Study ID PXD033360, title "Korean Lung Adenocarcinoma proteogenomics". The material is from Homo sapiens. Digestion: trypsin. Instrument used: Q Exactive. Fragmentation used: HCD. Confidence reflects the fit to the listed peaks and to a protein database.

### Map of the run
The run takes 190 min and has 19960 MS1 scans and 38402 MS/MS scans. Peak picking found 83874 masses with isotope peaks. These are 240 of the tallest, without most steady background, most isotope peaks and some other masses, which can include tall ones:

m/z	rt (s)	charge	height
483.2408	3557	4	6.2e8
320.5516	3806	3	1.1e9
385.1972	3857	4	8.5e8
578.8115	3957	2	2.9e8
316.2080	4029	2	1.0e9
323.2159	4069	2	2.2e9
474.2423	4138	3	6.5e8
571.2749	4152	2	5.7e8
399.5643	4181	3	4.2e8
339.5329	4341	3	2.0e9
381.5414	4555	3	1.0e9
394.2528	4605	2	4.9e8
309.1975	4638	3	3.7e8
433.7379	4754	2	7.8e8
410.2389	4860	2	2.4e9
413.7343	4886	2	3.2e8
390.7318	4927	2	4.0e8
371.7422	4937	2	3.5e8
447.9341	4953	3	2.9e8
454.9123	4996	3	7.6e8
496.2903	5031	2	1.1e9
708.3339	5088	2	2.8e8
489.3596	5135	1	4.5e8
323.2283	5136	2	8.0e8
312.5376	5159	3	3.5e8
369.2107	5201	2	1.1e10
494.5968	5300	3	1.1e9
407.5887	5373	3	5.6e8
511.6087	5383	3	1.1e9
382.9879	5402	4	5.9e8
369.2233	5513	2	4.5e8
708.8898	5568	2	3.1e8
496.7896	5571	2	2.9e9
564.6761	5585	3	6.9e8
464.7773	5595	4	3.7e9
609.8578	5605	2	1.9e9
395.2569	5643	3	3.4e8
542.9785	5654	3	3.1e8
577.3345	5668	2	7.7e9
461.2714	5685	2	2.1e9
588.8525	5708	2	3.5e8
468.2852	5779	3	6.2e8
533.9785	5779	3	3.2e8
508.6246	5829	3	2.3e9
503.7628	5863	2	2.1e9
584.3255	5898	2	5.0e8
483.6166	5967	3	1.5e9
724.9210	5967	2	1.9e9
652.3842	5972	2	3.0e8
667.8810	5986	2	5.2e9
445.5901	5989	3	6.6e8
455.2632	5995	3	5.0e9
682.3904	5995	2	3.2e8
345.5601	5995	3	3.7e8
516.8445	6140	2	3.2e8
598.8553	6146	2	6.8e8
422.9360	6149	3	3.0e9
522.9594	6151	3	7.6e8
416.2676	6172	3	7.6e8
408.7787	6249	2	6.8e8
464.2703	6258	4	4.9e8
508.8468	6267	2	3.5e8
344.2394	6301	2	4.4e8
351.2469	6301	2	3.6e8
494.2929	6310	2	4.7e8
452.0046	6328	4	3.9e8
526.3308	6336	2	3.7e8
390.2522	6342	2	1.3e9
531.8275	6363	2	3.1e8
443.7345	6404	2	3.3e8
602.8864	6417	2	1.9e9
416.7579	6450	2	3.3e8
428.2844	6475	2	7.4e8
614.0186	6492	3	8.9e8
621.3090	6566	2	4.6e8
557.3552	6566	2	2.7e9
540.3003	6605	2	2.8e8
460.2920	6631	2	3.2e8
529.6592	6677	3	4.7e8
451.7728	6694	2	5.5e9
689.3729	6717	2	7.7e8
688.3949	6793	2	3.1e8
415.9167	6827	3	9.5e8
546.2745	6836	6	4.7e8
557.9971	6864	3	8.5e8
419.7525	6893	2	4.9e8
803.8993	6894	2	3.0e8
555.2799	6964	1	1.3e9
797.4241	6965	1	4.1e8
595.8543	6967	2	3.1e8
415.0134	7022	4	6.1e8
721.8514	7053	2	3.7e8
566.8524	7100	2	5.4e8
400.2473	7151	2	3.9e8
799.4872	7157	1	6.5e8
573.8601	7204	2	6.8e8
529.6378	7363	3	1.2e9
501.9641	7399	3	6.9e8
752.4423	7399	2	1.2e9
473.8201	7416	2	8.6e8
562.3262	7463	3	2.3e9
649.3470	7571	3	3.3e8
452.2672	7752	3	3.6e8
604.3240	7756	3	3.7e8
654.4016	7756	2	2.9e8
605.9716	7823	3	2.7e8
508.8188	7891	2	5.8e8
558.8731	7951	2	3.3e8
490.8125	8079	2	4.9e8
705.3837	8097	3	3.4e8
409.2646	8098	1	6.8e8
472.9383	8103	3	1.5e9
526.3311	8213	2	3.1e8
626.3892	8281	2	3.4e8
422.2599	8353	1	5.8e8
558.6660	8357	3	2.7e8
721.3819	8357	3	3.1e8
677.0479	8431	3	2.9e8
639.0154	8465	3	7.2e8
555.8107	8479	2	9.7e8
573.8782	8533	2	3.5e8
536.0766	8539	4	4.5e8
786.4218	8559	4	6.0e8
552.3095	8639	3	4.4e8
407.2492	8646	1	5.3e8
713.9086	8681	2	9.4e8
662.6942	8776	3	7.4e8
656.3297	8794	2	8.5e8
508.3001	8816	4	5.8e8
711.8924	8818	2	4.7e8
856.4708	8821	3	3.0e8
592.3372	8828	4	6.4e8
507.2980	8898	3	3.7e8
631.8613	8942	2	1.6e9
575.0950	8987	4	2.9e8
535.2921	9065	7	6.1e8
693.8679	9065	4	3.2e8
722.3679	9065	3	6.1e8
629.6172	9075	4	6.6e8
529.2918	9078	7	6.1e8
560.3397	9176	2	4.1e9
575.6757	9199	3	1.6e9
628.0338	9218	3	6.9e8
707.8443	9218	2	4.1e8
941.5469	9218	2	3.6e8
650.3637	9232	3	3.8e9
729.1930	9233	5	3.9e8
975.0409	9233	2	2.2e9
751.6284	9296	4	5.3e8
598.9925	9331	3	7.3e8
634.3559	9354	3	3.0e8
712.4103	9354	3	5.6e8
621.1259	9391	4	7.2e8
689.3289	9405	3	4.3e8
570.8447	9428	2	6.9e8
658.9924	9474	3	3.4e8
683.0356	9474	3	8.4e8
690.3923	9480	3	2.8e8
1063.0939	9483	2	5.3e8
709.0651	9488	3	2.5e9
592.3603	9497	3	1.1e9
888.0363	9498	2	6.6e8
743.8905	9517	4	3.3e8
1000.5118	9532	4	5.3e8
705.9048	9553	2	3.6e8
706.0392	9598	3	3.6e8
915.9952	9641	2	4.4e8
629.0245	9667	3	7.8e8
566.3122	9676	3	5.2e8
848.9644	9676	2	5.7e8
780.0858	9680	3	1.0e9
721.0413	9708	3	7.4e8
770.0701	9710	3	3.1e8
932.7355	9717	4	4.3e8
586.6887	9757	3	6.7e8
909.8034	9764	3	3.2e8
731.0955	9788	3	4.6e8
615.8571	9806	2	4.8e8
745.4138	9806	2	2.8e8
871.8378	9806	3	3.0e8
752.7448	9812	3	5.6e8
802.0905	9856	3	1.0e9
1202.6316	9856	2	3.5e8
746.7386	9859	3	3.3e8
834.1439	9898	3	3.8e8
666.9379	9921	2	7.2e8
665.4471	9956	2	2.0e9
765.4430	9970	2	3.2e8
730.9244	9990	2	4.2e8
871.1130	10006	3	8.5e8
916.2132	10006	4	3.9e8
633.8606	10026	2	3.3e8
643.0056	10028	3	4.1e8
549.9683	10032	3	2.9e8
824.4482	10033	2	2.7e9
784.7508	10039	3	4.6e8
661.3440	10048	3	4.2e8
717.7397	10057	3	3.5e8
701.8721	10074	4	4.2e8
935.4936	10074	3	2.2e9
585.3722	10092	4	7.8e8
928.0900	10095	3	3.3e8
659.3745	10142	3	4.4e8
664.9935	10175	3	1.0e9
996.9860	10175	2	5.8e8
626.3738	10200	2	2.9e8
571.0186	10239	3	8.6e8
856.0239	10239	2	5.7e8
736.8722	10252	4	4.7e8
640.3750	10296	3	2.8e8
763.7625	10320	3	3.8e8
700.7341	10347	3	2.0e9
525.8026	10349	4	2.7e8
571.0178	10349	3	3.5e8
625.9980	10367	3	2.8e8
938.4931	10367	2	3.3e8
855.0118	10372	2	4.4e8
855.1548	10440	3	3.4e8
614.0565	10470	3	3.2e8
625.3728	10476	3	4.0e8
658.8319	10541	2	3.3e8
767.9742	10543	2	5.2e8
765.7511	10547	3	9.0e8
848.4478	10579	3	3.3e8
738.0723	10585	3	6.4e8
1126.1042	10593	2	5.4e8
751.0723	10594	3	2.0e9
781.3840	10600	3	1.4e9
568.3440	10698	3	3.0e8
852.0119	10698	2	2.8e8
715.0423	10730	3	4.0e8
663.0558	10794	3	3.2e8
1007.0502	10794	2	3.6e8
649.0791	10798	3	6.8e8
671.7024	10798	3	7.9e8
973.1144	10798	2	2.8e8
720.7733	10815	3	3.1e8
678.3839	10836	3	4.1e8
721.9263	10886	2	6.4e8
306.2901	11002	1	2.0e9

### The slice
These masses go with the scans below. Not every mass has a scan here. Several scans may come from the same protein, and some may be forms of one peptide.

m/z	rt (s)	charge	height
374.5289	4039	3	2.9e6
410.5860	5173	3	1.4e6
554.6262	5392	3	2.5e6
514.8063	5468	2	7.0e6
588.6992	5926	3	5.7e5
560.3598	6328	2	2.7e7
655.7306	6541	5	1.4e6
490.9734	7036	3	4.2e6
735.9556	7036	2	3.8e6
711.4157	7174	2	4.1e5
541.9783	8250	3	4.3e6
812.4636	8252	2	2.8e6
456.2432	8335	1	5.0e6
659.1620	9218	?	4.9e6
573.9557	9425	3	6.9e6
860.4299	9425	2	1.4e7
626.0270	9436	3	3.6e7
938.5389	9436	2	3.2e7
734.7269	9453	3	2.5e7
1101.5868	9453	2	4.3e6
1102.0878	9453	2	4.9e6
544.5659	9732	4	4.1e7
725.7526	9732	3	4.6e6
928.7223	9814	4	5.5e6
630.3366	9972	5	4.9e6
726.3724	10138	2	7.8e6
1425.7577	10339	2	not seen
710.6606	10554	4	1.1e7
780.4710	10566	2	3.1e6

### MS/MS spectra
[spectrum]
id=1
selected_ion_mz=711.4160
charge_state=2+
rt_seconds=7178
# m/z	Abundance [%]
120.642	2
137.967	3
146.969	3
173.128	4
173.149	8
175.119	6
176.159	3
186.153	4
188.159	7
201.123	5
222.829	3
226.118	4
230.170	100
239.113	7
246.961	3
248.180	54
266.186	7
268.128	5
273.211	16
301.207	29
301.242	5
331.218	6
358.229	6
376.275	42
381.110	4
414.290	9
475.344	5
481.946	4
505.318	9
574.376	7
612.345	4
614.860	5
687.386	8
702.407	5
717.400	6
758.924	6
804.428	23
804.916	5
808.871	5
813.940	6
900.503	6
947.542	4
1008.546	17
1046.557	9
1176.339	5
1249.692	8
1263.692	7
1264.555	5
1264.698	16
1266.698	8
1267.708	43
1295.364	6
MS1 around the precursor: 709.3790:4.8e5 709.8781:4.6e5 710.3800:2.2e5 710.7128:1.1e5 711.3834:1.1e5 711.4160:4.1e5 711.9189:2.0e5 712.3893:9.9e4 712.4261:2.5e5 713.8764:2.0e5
Marked peaks:
* 230.170 = intact tag
* 273.211 = a1
* 301.207 = b1
* 376.275 = y1
* 414.290 = b2
* 505.318 = y2
* 702.407 = parent-18(2+)
* 717.400 = b5
* 804.428 = b6
* 1008.546 = y7
* 1046.557 = b8
Assignment: (tmt)-ALSSESIEK(tmt)
How sure: 98%

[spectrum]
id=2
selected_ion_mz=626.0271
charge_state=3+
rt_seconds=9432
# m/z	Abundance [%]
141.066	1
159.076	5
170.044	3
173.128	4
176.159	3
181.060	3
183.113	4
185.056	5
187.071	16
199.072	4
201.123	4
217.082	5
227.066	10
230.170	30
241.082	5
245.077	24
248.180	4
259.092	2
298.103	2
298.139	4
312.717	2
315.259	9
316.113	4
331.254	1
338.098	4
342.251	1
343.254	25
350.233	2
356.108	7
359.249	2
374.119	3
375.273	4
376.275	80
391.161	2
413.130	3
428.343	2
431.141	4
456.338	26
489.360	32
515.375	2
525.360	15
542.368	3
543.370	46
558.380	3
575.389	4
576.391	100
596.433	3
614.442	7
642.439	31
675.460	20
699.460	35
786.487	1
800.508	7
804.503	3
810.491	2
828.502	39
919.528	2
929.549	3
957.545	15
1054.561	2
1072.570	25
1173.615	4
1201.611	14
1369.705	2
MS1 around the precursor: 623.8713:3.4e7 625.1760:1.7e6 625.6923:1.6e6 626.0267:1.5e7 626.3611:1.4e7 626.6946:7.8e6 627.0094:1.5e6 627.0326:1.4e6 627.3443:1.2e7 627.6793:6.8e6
Marked peaks:
* 159.076 = GE-28 internal
* 173.128 = LS-28 internal
* 183.113 = LS-18 internal
* 187.071 = GE internal
* 201.123 = LS internal
* 217.082 = ED-28 internal
* 227.066 = ED-18 internal
* 230.170 = intact tag
* 241.082 = EE-18 internal
* 245.077 = ED internal
* 259.092 = EE internal
* 298.103 = GEE-18 internal
* 315.259 = a1
* 316.113 = GEE internal
* 343.254 = b1
* 356.108 = EED-18 internal
* 359.249 = y1-17
* 374.119 = EED internal
* 376.275 = y1
* 428.343 = a2
* 431.141 = GEED internal
* 456.338 = b2
* 489.360 = y2
* 515.375 = a3
* 525.360 = b3-18
* 543.370 = b3
* 558.380 = y3-18
* 576.391 = y3
* 614.442 = a4
* 642.439 = b4
* 675.460 = y4
* 699.460 = b5
* 786.487 = y5-18
* 800.508 = a6
* 804.503 = y5
* 810.491 = b6-18
* 828.502 = b6
* 919.528 = y6
* 929.549 = a7
* 957.545 = b7
* 1054.561 = b8-18
* 1072.570 = b8
* 1173.615 = a9
* 1201.611 = b9
* 1369.705 = b11-18
Assignment: (tmt)-ILSVGEEDEVSIK(tmt)
How sure: 99%

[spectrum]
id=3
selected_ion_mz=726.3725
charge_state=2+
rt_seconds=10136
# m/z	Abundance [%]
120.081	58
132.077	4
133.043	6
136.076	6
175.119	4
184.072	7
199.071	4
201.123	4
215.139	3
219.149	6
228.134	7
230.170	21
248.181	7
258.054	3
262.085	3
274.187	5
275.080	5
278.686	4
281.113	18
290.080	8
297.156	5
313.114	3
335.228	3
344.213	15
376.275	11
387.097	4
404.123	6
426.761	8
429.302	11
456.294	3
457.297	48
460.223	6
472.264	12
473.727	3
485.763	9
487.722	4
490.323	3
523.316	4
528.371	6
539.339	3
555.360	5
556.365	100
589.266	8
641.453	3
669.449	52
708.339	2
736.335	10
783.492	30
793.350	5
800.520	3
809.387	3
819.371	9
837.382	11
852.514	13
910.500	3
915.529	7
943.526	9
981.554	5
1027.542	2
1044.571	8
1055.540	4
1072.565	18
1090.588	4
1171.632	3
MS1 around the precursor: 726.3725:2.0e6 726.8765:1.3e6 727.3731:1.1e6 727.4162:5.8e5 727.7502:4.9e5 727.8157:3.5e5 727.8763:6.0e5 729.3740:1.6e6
Marked peaks:
* 120.081 = imm. F
* 133.043 = imm. C(cam)
* 228.134 = IN internal
* 230.170 = intact tag
* 262.085 = C(cam)E-28 internal
* 275.080 = NC(cam) internal
* 281.113 = y2
* 290.080 = C(cam)E internal
* 344.213 = b1
* 404.123 = NC(cam)E internal
* 429.302 = a2
* 457.297 = b2
* 528.371 = a3
* 539.339 = b3-17
* 556.365 = b3
* 641.453 = a4
* 669.449 = b4
* 783.492 = b5
* 915.529 = a6
* 943.526 = b6
* 1044.571 = a7
* 1055.540 = b7-17
* 1072.565 = b7
* 1171.632 = b8
Assignment: (tmt)-NLVINC(cam)EVFD
How sure: 99%

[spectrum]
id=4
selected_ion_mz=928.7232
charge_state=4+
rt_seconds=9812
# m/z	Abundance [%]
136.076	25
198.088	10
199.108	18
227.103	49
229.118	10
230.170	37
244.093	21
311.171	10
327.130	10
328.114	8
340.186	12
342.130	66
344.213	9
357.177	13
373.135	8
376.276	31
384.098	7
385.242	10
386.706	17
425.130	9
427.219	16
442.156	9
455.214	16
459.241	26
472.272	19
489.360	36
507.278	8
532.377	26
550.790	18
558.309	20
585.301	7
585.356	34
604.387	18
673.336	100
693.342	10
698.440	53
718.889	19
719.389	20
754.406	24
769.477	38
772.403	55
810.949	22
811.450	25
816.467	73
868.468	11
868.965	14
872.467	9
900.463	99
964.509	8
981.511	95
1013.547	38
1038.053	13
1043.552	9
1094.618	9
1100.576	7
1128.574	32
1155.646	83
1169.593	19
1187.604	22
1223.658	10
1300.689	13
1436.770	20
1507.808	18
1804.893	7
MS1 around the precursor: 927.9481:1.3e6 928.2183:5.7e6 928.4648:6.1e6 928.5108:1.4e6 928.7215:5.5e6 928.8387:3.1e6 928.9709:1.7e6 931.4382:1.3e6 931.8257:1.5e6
Marked peaks:
* 136.076 = imm. Y
* 199.108 = PE-28 internal
* 227.103 = PE internal
* 229.118 = ID internal
* 230.170 = intact tag
* 244.093 = DQ internal
* 340.186 = LPE internal
* 342.130 = PED internal
* 344.213 = b1
* 357.177 = QID internal
* 373.135 = DQE internal
* 376.276 = y1
* 455.214 = LPED internal
* 459.241 = b2
* 532.377 = y2
* 558.309 = b3
* 673.336 = b4
* 718.889 = y11(2+)
* 719.389 = y11(2+)+i
* 754.406 = y12(2+)
* 772.403 = b5
* 810.949 = y13(2+)
* 811.450 = y13(2+)+i
* 868.468 = y14(2+)
* 868.965 = y14(2+)+i
* 872.467 = a6
* 900.463 = b6
* 964.509 = y6-17
* 981.511 = y16(2+)
* 1013.547 = b7
* 1038.053 = y17(2+)
* 1094.618 = y7
* 1100.576 = a8
* 1128.574 = b8
* 1223.658 = y8
* 1436.770 = y11
* 1507.808 = y12
Assignment: (tmt)-NDVDVQIDQESYLPEDIAGGVEIYNGDRK(tmt) selected as M+2
How sure: 99%

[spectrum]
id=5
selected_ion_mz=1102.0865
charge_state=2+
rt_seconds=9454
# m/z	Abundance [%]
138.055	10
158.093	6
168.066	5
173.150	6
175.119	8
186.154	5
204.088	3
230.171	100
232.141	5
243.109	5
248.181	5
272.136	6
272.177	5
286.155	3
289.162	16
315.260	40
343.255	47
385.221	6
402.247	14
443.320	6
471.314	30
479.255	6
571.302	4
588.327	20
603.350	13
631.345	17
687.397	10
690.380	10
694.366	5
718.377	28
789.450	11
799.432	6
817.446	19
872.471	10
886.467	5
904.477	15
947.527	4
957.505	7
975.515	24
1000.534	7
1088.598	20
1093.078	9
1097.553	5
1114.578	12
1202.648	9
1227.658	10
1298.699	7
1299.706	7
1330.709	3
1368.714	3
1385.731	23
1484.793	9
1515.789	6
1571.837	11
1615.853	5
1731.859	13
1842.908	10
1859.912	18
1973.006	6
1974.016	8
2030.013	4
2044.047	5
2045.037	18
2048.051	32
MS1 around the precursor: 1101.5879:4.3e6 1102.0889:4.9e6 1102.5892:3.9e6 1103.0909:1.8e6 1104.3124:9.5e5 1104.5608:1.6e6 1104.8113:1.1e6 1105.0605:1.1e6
Marked peaks:
* 158.093 = y1-17
* 175.119 = y1
* 230.171 = intact tag
* 232.141 = y2
* 243.109 = NQ internal
* 272.136 = y3-17
* 286.155 = VW internal
* 289.162 = y3
* 315.260 = a1
* 343.255 = b1
* 385.221 = y4-17
* 402.247 = y4
* 443.320 = a2
* 471.314 = b2
* 571.302 = y5-17
* 588.327 = y5
* 603.350 = a3
* 631.345 = b3
* 687.397 = y6
* 690.380 = a4
* 718.377 = b4
* 789.450 = a5
* 799.432 = b5-18
* 817.446 = b5
* 872.471 = y8
* 886.467 = b6-18
* 904.477 = b6
* 947.527 = a7
* 957.505 = b7-18
* 975.515 = b7
* 1000.534 = y9
* 1088.598 = b8
* 1093.078 = parent-17(2+)
* 1097.553 = y10-17
* 1114.578 = y10
* 1202.648 = b9
* 1227.658 = y11
* 1298.699 = y12
* 1299.706 = y12+i
* 1330.709 = b10
* 1368.714 = y13-17
* 1385.731 = y13
* 1484.793 = y14
* 1515.789 = b12
* 1571.837 = y15
* 1731.859 = y16
* 1842.908 = y17-17
* 1859.912 = y17
Assignment: (tmt)-IQC(cam)SVSALNQGQVWIGGR selected as M+1
How sure: 99%

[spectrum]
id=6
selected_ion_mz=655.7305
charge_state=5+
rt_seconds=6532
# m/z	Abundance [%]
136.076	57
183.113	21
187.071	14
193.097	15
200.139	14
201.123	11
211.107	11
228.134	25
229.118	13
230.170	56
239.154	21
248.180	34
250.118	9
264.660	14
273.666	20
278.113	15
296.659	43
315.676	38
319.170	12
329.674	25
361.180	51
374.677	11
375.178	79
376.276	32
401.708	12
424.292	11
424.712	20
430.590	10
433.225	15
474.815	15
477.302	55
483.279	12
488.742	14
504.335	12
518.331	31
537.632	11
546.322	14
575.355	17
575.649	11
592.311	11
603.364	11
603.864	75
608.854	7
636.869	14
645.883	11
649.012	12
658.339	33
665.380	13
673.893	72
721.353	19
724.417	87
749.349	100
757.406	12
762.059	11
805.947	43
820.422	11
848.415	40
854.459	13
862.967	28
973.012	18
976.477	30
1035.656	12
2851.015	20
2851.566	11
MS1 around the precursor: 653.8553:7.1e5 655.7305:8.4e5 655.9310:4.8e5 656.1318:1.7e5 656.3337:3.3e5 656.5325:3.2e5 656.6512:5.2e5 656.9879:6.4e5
Marked peaks: no ion series assigned
Assignment: unassigned

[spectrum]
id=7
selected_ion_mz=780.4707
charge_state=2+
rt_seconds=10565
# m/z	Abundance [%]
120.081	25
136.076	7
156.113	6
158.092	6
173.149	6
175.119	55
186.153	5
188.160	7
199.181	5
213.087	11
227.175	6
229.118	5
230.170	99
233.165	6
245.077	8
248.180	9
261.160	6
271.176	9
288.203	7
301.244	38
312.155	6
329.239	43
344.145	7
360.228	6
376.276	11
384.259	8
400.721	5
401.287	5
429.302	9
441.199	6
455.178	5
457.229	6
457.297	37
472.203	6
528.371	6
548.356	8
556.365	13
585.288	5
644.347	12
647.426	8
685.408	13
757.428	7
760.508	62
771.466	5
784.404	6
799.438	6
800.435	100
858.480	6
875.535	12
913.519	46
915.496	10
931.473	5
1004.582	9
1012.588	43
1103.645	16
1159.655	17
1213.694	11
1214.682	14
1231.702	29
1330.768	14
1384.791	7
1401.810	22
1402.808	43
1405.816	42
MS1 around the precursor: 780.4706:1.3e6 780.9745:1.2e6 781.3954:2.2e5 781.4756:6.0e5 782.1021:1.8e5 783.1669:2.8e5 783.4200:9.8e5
Marked peaks:
* 120.081 = imm. F
* 158.092 = y1-17
* 175.119 = y1
* 199.181 = LI-28 internal
* 227.175 = LI internal
* 229.118 = VE internal
* 230.170 = intact tag
* 233.165 = FL-28 internal
* 245.077 = ED internal
* 261.160 = FL internal
* 271.176 = y2-17
* 288.203 = y2
* 301.244 = a1
* 329.239 = b1
* 344.145 = VED internal
* 360.228 = IVF internal
* 384.259 = y3-17
* 401.287 = y3
* 429.302 = a2
* 457.229 = VEDI internal
* 457.297 = b2
* 472.203 = QVED internal
* 528.371 = a3
* 548.356 = y4
* 556.365 = b3
* 647.426 = y5
* 685.408 = b4
* 760.508 = y6
* 771.466 = parent-18(2+)
* 800.435 = b5
* 875.535 = y7
* 913.519 = b6
* 1004.582 = y8
* 1012.588 = b7
* 1103.645 = y9
* 1159.655 = b8
* 1213.694 = y10-18
* 1214.682 = y10-17
* 1231.702 = y10
Assignment: (tmt)-VQVEDIVFLIR
How sure: 99%

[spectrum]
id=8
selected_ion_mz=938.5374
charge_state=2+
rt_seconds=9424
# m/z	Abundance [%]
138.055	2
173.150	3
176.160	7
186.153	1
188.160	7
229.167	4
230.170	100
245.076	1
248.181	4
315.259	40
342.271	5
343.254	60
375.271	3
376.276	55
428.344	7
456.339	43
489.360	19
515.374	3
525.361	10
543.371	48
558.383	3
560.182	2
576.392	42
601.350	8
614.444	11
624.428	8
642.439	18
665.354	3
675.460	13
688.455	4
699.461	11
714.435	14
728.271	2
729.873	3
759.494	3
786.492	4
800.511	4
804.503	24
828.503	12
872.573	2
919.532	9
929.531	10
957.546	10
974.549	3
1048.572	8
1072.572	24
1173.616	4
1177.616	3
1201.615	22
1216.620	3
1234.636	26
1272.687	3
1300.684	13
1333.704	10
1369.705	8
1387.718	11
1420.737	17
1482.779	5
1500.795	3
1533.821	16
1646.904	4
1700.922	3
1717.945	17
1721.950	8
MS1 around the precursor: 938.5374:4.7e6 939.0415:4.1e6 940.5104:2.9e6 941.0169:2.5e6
Same neutral mass as scan 2, at another charge and at about the same time. The peaks in common include that scan's b8, b9, y1, y2, y3, y4, y5 and y6.
Marked peaks:
* 230.170 = intact tag
* 245.076 = ED internal
* 315.259 = a1
* 343.254 = b1
* 376.276 = y1
* 428.344 = a2
* 456.339 = b2
* 489.360 = y2
* 515.374 = a3
* 525.361 = b3-18
* 543.371 = b3
* 558.383 = y3-18
* 576.392 = y3
* 614.444 = a4
* 624.428 = b4-18
* 642.439 = b4
* 675.460 = y4
* 699.461 = b5
* 786.492 = y5-18
* 800.511 = a6
* 804.503 = y5
* 828.503 = b6
* 919.532 = y6
* 929.531 = parent-18(2+)
* 957.546 = b7
* 1048.572 = y7
* 1072.572 = b8
* 1173.616 = a9
* 1177.616 = y8
* 1201.615 = b9
* 1216.620 = y9-18
* 1234.636 = y9
* 1272.687 = a10
* 1300.684 = b10
* 1333.704 = y10
* 1369.705 = b11-18
* 1387.718 = b11
* 1420.737 = y11
* 1482.779 = b12-18
* 1500.795 = b12
* 1533.821 = y12
Assignment: (tmt)-ILSVGEEDEVSIK(tmt)
How sure: 99%

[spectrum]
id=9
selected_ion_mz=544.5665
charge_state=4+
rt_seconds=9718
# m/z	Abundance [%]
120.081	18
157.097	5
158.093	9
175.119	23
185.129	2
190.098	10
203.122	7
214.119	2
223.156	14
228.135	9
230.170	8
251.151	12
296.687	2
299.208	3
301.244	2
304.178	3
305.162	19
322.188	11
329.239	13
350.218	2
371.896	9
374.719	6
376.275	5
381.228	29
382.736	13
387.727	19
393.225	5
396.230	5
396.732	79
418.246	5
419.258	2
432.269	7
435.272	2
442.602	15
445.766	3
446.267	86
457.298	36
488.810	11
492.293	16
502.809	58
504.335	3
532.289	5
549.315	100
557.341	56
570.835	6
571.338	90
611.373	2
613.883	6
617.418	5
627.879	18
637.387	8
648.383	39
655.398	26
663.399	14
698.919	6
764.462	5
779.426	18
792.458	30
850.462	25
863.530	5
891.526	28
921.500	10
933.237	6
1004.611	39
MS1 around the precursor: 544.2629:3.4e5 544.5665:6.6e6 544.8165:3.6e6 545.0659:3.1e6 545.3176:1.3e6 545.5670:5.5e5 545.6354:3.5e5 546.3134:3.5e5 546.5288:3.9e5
Marked peaks:
* 120.081 = imm. F
* 157.097 = VG internal
* 158.093 = y1-17
* 175.119 = y1
* 185.129 = LA internal
* 214.119 = VGG internal
* 223.156 = IH-28 internal
* 228.135 = GGL internal
* 230.170 = intact tag
* 251.151 = IH internal
* 301.244 = a1
* 304.178 = y2-18
* 305.162 = y2-17
* 322.188 = y2
* 329.239 = b1
* 350.218 = HVI internal
* 381.228 = b8(3+)
* 387.727 = b5-18(2+)
* 393.225 = HLAA internal
* 396.732 = b5(2+)
* 418.246 = y3-17
* 435.272 = y3
* 442.602 = b10(3+)
* 446.267 = b6(2+)
* 457.298 = b2
* 492.293 = y4
* 502.809 = b7(2+)
* 532.289 = y5-17
* 549.315 = y5
* 571.338 = b8(2+)
* 627.879 = b9(2+)
* 637.387 = b4-18
* 648.383 = y6
* 655.398 = b4
* 663.399 = b10(2+)
* 698.919 = b11(2+)
* 764.462 = a5
* 779.426 = y7
* 792.458 = b5
* 850.462 = y8
* 863.530 = a6
* 891.526 = b6
* 921.500 = y9
* 1004.611 = b7
Assignment: (tmt)-VQPTHVIHLAAMVGGLFR
How sure: 99%

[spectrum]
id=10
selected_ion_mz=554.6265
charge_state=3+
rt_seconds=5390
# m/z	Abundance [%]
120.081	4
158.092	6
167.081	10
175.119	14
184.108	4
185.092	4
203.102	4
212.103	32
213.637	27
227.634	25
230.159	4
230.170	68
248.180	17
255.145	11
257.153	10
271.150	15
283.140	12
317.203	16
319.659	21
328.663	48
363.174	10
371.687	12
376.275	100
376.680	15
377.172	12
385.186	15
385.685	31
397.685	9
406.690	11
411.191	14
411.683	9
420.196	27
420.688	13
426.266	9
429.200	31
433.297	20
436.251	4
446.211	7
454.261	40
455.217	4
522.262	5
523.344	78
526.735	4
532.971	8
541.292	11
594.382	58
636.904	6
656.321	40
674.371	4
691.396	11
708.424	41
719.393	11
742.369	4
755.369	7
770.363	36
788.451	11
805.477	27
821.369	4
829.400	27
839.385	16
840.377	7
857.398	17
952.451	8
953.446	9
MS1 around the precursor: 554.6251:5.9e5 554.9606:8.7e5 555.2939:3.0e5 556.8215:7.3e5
Marked peaks:
* 120.081 = imm. F
* 167.081 = SP-18 internal
* 184.108 = PN-28 internal
* 185.092 = SP internal
* 212.103 = PN internal
* 227.634 = b2(2+)
* 230.170 = intact tag
* 271.150 = b3(2+)
* 283.140 = PNA internal
* 317.203 = b1
* 319.659 = b4-18(2+)
* 328.663 = b4(2+)
* 376.275 = y1
* 376.680 = b5-18(2+)
* 377.172 = b5-17(2+)
* 385.685 = b5(2+)
* 420.196 = b6-18(2+)
* 420.688 = b6-17(2+)
* 426.266 = a2
* 429.200 = b6(2+)
* 436.251 = b2-18
* 454.261 = b2
* 523.344 = y2
* 541.292 = b3
* 594.382 = y3
* 656.321 = b4
* 691.396 = y4-17
* 708.424 = y4
* 742.369 = a5
* 770.363 = b5
* 788.451 = y5-17
* 805.477 = y5
* 829.400 = a6
* 839.385 = b6-18
* 857.398 = b6
Assignment: (tmt)-SHSDNSPNAFK(tmt)
How sure: 99%

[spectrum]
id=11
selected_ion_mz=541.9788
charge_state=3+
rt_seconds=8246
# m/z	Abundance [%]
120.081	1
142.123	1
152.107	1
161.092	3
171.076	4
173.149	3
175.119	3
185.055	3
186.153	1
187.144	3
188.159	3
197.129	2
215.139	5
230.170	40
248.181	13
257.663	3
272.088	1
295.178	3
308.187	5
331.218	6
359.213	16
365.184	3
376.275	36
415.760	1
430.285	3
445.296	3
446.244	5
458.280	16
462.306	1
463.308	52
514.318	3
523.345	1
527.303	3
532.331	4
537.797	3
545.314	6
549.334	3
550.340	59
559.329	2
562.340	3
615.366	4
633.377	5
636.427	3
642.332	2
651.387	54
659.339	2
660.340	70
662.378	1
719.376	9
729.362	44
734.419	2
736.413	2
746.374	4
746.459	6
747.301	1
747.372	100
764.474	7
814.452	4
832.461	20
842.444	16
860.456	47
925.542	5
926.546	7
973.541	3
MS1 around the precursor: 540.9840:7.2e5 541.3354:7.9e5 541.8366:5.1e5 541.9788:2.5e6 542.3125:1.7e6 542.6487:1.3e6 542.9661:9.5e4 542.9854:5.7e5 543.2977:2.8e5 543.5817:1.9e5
Marked peaks:
* 187.144 = LT-28 internal
* 197.129 = LT-18 internal
* 215.139 = LT internal
* 230.170 = intact tag
* 331.218 = a1
* 359.213 = b1
* 376.275 = y1
* 430.285 = a2
* 445.296 = y2-18
* 458.280 = b2
* 463.308 = y2
* 527.303 = b3-18
* 532.331 = y3-18
* 545.314 = b3
* 550.340 = y3
* 633.377 = y4-18
* 642.332 = b4-18
* 651.387 = y4
* 660.340 = b4
* 719.376 = a5
* 729.362 = b5-18
* 746.459 = y5-18
* 747.372 = b5
* 764.474 = y5
* 832.461 = a6
* 842.444 = b6-18
* 860.456 = b6
* 973.541 = b7
Assignment: (tmt)-EVSDSLLTSSK(tmt)
How sure: 99%

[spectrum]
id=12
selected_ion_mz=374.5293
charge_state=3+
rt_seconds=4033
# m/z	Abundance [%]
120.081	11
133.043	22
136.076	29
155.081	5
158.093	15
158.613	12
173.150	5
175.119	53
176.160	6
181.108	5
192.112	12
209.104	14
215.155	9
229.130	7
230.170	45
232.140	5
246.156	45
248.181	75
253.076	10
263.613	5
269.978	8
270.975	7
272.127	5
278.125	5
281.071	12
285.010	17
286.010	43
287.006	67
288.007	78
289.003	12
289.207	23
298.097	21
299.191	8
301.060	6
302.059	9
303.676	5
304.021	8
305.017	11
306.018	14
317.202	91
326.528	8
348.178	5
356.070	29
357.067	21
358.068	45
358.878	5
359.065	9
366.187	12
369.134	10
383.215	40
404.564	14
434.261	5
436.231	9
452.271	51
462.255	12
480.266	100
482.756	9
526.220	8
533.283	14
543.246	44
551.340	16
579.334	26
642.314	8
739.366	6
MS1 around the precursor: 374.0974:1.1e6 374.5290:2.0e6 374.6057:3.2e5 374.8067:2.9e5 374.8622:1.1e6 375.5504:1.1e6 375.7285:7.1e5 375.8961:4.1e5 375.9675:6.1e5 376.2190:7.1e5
Marked peaks:
* 133.043 = imm. C(cam)
* 136.076 = imm. Y
* 158.093 = y1-17
* 175.119 = y1
* 181.108 = HA-28 internal
* 192.112 = y3(2+)
* 209.104 = HA internal
* 229.130 = y2-17
* 230.170 = intact tag
* 246.156 = y2
* 263.613 = y4-17(2+)
* 272.127 = y4(2+)
* 289.207 = a1
* 298.097 = C(cam)H internal
* 317.202 = b1
* 366.187 = y3-17
* 369.134 = C(cam)HA internal
* 383.215 = y3
* 452.271 = a2
* 462.255 = b2-18
* 480.266 = b2
* 526.220 = y4-17
* 543.246 = y4
* 551.340 = a3
* 579.334 = b3
* 642.314 = y5
* 739.366 = b4
Assignment: (tmt)-SYVC(cam)HAR
How sure: 99%

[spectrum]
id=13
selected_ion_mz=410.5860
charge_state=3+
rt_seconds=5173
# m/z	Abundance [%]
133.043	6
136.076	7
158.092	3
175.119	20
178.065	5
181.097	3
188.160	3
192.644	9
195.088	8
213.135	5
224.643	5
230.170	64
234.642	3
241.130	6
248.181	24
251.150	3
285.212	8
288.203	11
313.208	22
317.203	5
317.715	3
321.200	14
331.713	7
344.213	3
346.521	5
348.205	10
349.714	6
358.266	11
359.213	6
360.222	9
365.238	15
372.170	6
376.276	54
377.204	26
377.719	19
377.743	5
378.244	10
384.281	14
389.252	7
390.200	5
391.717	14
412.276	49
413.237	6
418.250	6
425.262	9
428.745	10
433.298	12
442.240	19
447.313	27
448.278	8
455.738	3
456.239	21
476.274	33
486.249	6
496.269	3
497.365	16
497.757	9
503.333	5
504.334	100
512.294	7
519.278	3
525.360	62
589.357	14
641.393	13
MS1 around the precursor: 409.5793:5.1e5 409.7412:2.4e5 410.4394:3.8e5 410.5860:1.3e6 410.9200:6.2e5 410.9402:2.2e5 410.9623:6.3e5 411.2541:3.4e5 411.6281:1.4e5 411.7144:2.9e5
Marked peaks:
* 230.170 = intact tag
* 321.200 = y4(2+)
* 358.266 = y1-18
* 376.276 = y1
* 377.204 = b1
* 377.743 = y5(2+)
* 389.252 = parent-64(3+)
* 412.276 = b2-64
* 447.313 = y2
* 448.278 = a2
* 476.274 = b2
* 504.334 = y3
* 525.360 = b3-64
* 589.357 = b3
* 641.393 = y4
Assignment: (tmt)-M(ox)VLHGAK(tmt)
How sure: 99%

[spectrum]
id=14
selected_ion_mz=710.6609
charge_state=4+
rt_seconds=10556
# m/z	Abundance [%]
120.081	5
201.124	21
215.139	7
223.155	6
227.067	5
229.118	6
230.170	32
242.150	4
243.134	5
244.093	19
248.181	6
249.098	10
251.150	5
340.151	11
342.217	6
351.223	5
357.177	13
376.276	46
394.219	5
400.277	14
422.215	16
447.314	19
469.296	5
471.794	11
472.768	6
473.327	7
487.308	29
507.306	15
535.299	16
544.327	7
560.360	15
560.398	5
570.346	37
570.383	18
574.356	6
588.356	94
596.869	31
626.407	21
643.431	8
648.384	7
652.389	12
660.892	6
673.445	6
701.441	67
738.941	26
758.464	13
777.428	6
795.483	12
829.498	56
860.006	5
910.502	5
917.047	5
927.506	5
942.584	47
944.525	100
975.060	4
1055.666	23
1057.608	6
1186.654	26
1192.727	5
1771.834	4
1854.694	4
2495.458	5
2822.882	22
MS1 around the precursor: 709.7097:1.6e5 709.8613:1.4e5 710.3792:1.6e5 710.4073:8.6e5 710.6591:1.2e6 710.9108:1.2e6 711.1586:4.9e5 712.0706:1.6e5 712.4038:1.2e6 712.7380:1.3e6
Marked peaks:
* 201.124 = LS internal
* 215.139 = TL internal
* 223.155 = HI-28 internal
* 229.118 = DI internal
* 230.170 = intact tag
* 242.150 = LQ internal
* 243.134 = IE internal
* 244.093 = QD internal
* 251.150 = HI internal
* 357.177 = LQD internal
* 376.276 = y1
* 400.277 = b2
* 422.215 = GVQH internal
* 447.314 = y2
* 469.296 = b3-18
* 487.308 = b3
* 560.360 = a4
* 560.398 = y3
* 570.346 = b4-18
* 588.356 = b4
* 643.431 = y4-64
* 673.445 = a5
* 701.441 = b5
* 758.464 = y5-64
* 829.498 = b6
* 927.506 = b7-17
* 942.584 = y7-64
* 944.525 = b7
* 1055.666 = y8-64
* 1057.608 = b8
* 1186.654 = b9
* 1192.727 = y9-64
Assignment: (tmt)-GLSTLQDIEIGVQHILADM(ox)IAK(tmt)
How sure: 90%

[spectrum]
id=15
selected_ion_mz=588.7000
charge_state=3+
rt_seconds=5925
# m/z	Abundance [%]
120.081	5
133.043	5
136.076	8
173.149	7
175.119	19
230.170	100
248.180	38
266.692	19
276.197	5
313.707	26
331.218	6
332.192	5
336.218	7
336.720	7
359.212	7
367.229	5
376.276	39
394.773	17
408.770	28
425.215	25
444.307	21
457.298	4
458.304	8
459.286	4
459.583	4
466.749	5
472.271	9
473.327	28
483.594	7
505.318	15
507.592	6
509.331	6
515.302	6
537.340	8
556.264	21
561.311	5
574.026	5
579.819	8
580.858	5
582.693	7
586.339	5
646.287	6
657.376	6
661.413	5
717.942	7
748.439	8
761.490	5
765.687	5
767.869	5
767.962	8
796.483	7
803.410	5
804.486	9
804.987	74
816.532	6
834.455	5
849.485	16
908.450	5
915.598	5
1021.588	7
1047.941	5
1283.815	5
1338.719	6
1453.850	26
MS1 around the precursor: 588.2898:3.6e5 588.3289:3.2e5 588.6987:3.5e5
Marked peaks:
* 230.170 = intact tag
* 331.218 = b1
* 376.276 = y1
* 408.770 = b4(2+)
* 458.304 = b5(2+)
* 505.318 = y2
* 537.340 = b7(2+)
* 580.858 = b8(2+)
* 582.693 = parent-18(3+)
* 748.439 = y5
* 816.532 = b4
* 849.485 = y6
* 915.598 = b5
Assignment: (tmt)-TK(tmt)GAVTGSVEK(tmt)
How sure: 99%

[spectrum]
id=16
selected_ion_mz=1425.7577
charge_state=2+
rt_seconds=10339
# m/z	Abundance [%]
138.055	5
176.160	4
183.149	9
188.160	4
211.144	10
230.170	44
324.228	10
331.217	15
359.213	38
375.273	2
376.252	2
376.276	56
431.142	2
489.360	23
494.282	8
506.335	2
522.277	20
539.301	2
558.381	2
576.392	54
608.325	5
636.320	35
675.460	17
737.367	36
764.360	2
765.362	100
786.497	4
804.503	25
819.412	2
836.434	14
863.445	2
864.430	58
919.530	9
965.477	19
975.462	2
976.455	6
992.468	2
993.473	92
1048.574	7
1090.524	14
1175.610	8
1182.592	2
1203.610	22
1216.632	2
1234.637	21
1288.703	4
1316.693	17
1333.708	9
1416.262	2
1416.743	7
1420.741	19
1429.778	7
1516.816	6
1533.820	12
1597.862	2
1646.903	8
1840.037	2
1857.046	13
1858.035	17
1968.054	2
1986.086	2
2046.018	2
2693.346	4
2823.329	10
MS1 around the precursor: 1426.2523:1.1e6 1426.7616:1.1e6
Marked peaks:
* 183.149 = PI-28 internal
* 211.144 = PI internal
* 230.170 = intact tag
* 324.228 = PII internal
* 331.217 = a1
* 359.213 = b1
* 376.276 = y1
* 431.142 = GEED internal
* 489.360 = y2
* 494.282 = a2
* 522.277 = b2
* 558.381 = y3-18
* 576.392 = y3
* 608.325 = a3
* 636.320 = b3
* 675.460 = y4
* 737.367 = a4
* 765.362 = b4
* 786.497 = y5-18
* 804.503 = y5
* 836.434 = a5
* 864.430 = b5
* 919.530 = y6
* 965.477 = a6
* 975.462 = b6-18
* 976.455 = b6-17
* 993.473 = b6
* 1048.574 = y7
* 1090.524 = b7
* 1175.610 = a8
* 1203.610 = b8
* 1216.632 = y9-18
* 1234.637 = y9
* 1288.703 = a9
* 1316.693 = b9
* 1333.708 = y10
* 1416.262 = parent-18(2+)
* 1416.743 = parent-17(2+)
* 1420.741 = y11
* 1429.778 = b10
* 1516.816 = b11
* 1533.820 = y12
* 1597.862 = b12-18
* 1646.903 = y13
* 1857.046 = y15
* 1858.035 = y15+i
* 1986.086 = y16
* 2046.018 = b16
Assignment: (tmt)-EYNEVEPIILSVGEEDEVSIK(tmt) selected as M+1
How sure: 99%

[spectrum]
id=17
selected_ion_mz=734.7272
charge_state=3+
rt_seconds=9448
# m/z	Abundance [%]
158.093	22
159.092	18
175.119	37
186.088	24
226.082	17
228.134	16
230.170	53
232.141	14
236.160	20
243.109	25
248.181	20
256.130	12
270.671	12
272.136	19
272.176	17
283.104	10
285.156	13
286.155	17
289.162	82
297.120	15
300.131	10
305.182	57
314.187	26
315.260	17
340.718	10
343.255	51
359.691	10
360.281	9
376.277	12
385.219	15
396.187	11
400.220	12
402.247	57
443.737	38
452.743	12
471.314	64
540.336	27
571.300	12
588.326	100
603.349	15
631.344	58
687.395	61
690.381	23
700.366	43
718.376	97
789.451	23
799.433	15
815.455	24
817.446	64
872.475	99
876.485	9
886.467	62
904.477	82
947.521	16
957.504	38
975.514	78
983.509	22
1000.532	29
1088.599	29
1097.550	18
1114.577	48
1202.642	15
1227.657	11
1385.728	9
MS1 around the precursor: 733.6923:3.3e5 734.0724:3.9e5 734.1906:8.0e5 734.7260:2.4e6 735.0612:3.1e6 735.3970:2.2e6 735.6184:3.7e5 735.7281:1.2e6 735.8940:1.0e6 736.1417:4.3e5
Marked peaks:
* 158.093 = y1-17
* 159.092 = imm. W
* 175.119 = y1
* 186.088 = QG internal
* 228.134 = LN internal
* 230.170 = intact tag
* 232.141 = y2
* 243.109 = NQ internal
* 272.136 = y3-17
* 285.156 = GQV internal
* 286.155 = y5-17(2+)
* 289.162 = y3
* 300.131 = NQG internal
* 315.260 = a1
* 343.255 = b1
* 385.219 = y4-17
* 402.247 = y4
* 471.314 = b2
* 571.300 = y5-17
* 588.326 = y5
* 603.349 = a3
* 631.344 = b3
* 687.395 = y6
* 690.381 = a4
* 700.366 = b4-18
* 718.376 = b4
* 789.451 = a5
* 799.433 = b5-18
* 815.455 = y7
* 817.446 = b5
* 872.475 = y8
* 876.485 = a6
* 886.467 = b6-18
* 904.477 = b6
* 947.521 = a7
* 957.504 = b7-18
* 975.514 = b7
* 983.509 = y9-17
* 1000.532 = y9
* 1088.599 = b8
* 1097.550 = y10-17
* 1114.577 = y10
* 1202.642 = b9
* 1227.657 = y11
* 1385.728 = y13
Assignment: (tmt)-IQC(cam)SVSALNQGQVWIGGR
How sure: 99%

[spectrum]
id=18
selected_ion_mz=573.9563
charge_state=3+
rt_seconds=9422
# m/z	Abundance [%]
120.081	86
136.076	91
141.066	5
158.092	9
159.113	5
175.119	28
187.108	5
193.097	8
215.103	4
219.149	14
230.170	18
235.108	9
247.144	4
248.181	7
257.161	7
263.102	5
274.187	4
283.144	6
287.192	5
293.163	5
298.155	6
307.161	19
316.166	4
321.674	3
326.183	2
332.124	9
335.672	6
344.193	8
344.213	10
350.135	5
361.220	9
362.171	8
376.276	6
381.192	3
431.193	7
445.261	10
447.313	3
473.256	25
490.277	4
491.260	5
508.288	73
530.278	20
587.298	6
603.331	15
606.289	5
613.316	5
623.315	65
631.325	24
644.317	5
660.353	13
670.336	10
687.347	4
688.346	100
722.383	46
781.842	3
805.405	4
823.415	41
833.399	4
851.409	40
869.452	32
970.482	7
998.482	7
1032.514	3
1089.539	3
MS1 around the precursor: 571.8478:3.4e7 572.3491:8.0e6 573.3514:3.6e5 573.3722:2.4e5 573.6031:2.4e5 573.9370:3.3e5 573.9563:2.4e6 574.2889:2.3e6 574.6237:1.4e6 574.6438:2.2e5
Marked peaks:
* 120.081 = imm. F
* 136.076 = imm. Y
* 158.092 = y1-17
* 159.113 = SV-28 internal
* 175.119 = y1
* 187.108 = SV internal
* 215.103 = VD internal
* 219.149 = FV-28 internal
* 230.170 = intact tag
* 235.108 = FS internal
* 247.144 = FV internal
* 257.161 = y2-17
* 263.102 = DF internal
* 274.187 = y2
* 287.192 = b1
* 332.124 = DFS-18 internal
* 344.193 = y3-17
* 344.213 = b2
* 350.135 = DFS internal
* 361.220 = y3
* 362.171 = FVD internal
* 445.261 = a3
* 473.256 = b3
* 490.277 = y4-18
* 491.260 = y4-17
* 508.288 = y4
* 530.278 = b4
* 603.331 = a5
* 606.289 = y5-17
* 613.316 = b5-18
* 623.315 = y5
* 631.325 = b5
* 660.353 = a6
* 670.336 = b6-18
* 688.346 = b6
* 722.383 = y6
* 823.415 = a7
* 833.399 = b7-18
* 851.409 = b7
* 869.452 = y7
* 970.482 = a8
* 998.482 = b8
* 1032.514 = y8
* 1089.539 = y9
Assignment: (tmt)-GGEGTGYFVDFSVR
How sure: 99%

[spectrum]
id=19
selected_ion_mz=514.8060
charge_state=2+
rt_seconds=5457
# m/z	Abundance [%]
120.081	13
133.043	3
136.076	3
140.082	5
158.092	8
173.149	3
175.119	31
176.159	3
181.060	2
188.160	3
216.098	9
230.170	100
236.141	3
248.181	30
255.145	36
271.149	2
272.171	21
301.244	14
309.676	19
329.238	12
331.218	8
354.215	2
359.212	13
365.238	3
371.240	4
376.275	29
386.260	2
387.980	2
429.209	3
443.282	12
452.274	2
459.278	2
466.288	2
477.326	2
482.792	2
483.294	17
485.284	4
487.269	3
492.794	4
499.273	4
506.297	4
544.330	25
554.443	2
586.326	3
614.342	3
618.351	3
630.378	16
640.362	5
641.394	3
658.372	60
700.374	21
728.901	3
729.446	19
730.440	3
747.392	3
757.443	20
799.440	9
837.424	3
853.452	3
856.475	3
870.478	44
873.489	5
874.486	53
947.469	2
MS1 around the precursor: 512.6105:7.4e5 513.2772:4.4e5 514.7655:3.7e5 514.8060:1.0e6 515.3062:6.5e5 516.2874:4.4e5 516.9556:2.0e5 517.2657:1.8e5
Marked peaks:
* 158.092 = y1-17
* 175.119 = y1
* 230.170 = intact tag
* 255.145 = y2-17
* 272.171 = y2
* 301.244 = a1
* 329.238 = b1
* 354.215 = y3-17
* 371.240 = y3
* 429.209 = NTNV internal
* 443.282 = b2
* 485.284 = y4
* 506.297 = parent-17(2+)
* 544.330 = b3
* 586.326 = y5
* 630.378 = a4
* 640.362 = b4-18
* 658.372 = b4
* 700.374 = y6
* 729.446 = a5
* 757.443 = b5
Assignment: (tmt)-VNTNVPR
How sure: 99%

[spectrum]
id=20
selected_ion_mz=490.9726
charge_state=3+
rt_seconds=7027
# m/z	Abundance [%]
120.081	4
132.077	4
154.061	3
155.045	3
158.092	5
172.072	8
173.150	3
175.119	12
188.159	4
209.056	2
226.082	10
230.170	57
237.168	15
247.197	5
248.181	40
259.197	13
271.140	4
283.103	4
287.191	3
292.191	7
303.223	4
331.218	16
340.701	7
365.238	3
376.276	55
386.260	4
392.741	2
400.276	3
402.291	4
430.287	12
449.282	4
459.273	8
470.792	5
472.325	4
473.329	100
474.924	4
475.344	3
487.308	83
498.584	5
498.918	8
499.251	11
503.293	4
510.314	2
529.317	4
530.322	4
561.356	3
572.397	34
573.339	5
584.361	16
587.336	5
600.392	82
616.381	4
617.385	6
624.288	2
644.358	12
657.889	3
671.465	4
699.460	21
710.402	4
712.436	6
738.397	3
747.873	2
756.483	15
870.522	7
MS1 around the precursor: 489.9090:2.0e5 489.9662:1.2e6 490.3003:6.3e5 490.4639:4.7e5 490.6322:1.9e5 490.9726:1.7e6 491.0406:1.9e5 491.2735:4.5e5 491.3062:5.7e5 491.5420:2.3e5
Marked peaks:
* 172.072 = GN internal
* 230.170 = intact tag
* 237.168 = y2(2+)
* 271.140 = VGN internal
* 303.223 = a1
* 331.218 = b1
* 376.276 = y1
* 402.291 = a2
* 430.287 = b2
* 473.329 = y2
* 487.308 = b3
* 572.397 = a4
* 584.361 = y3-17
* 600.392 = b4
* 671.465 = a5
* 699.460 = b5
* 756.483 = b6
* 870.522 = b7
Assignment: (tmt)-TVGIVGNQPK(tmt)
How sure: 99%

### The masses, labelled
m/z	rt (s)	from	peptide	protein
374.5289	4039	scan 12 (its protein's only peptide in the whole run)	(tmt)-SYVC(cam)HAR	IL1RAP (rests on one peptide)
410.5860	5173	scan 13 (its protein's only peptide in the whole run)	(tmt)-M(ox)VLHGAK(tmt)	EMC8 (rests on one peptide)
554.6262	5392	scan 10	(tmt)-SHSDNSPNAFK(tmt)	SORBS2
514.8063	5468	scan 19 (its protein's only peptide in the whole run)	(tmt)-VNTNVPR	MIF (rests on one peptide)
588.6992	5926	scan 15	(tmt)-TK(tmt)GAVTGSVEK(tmt)	PLIN2
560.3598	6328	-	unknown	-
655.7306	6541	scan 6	unknown	-
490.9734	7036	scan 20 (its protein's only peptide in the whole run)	(tmt)-TVGIVGNQPK(tmt)	PCCB (rests on one peptide)
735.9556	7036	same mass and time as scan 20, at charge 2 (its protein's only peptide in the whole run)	(tmt)-TVGIVGNQPK(tmt)	PCCB (rests on one peptide)
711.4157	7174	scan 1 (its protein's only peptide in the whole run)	(tmt)-ALSSESIEK(tmt)	PDK4 (rests on one peptide)
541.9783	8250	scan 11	(tmt)-EVSDSLLTSSK(tmt)	PLIN2
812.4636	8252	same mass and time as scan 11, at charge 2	(tmt)-EVSDSLLTSSK(tmt)	PLIN2
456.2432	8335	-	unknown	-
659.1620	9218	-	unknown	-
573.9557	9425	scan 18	(tmt)-GGEGTGYFVDFSVR	HRG
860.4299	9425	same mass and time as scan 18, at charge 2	(tmt)-GGEGTGYFVDFSVR	HRG
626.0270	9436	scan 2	(tmt)-ILSVGEEDEVSIK(tmt)	GFUS
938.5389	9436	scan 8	(tmt)-ILSVGEEDEVSIK(tmt)	GFUS
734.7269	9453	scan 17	(tmt)-IQC(cam)SVSALNQGQVWIGGR	PRG2
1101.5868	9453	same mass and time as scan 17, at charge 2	(tmt)-IQC(cam)SVSALNQGQVWIGGR	PRG2
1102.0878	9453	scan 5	(tmt)-IQC(cam)SVSALNQGQVWIGGR selected as M+1	PRG2
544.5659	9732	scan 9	(tmt)-VQPTHVIHLAAMVGGLFR	GFUS
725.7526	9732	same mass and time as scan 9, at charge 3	(tmt)-VQPTHVIHLAAMVGGLFR	GFUS
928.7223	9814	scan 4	(tmt)-NDVDVQIDQESYLPEDIAGGVEIYNGDRK(tmt) selected as M+2	ATP6V1E1
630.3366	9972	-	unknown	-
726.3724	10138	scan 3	(tmt)-NLVINC(cam)EVFD	HRG
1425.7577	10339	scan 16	(tmt)-EYNEVEPIILSVGEEDEVSIK(tmt) selected as M+1	GFUS
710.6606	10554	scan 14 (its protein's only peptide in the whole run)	(tmt)-GLSTLQDIEIGVQHILADM(ox)IAK(tmt)	SRBD1 (rests on one peptide)
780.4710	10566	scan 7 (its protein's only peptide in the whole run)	(tmt)-VQVEDIVFLIR	TAF13 (rests on one peptide)

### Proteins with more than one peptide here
- Scans 2, 8, 9 and 16: 3 peptides of GDP-L-fucose synthase (GFUS, Q13630). These scans cover residues 61-78 and 233-253 of its 321 residues.
- Scans 3 and 18: 2 peptides of Histidine-rich glycoprotein (HRG, P04196). These scans cover residues 188-201 and 236-245 of its 525 residues.
- Scans 11 and 15: 2 peptides of Perilipin-2 (PLIN2, Q99541). These scans cover residues 141-151 and 365-375 of its 437 residues.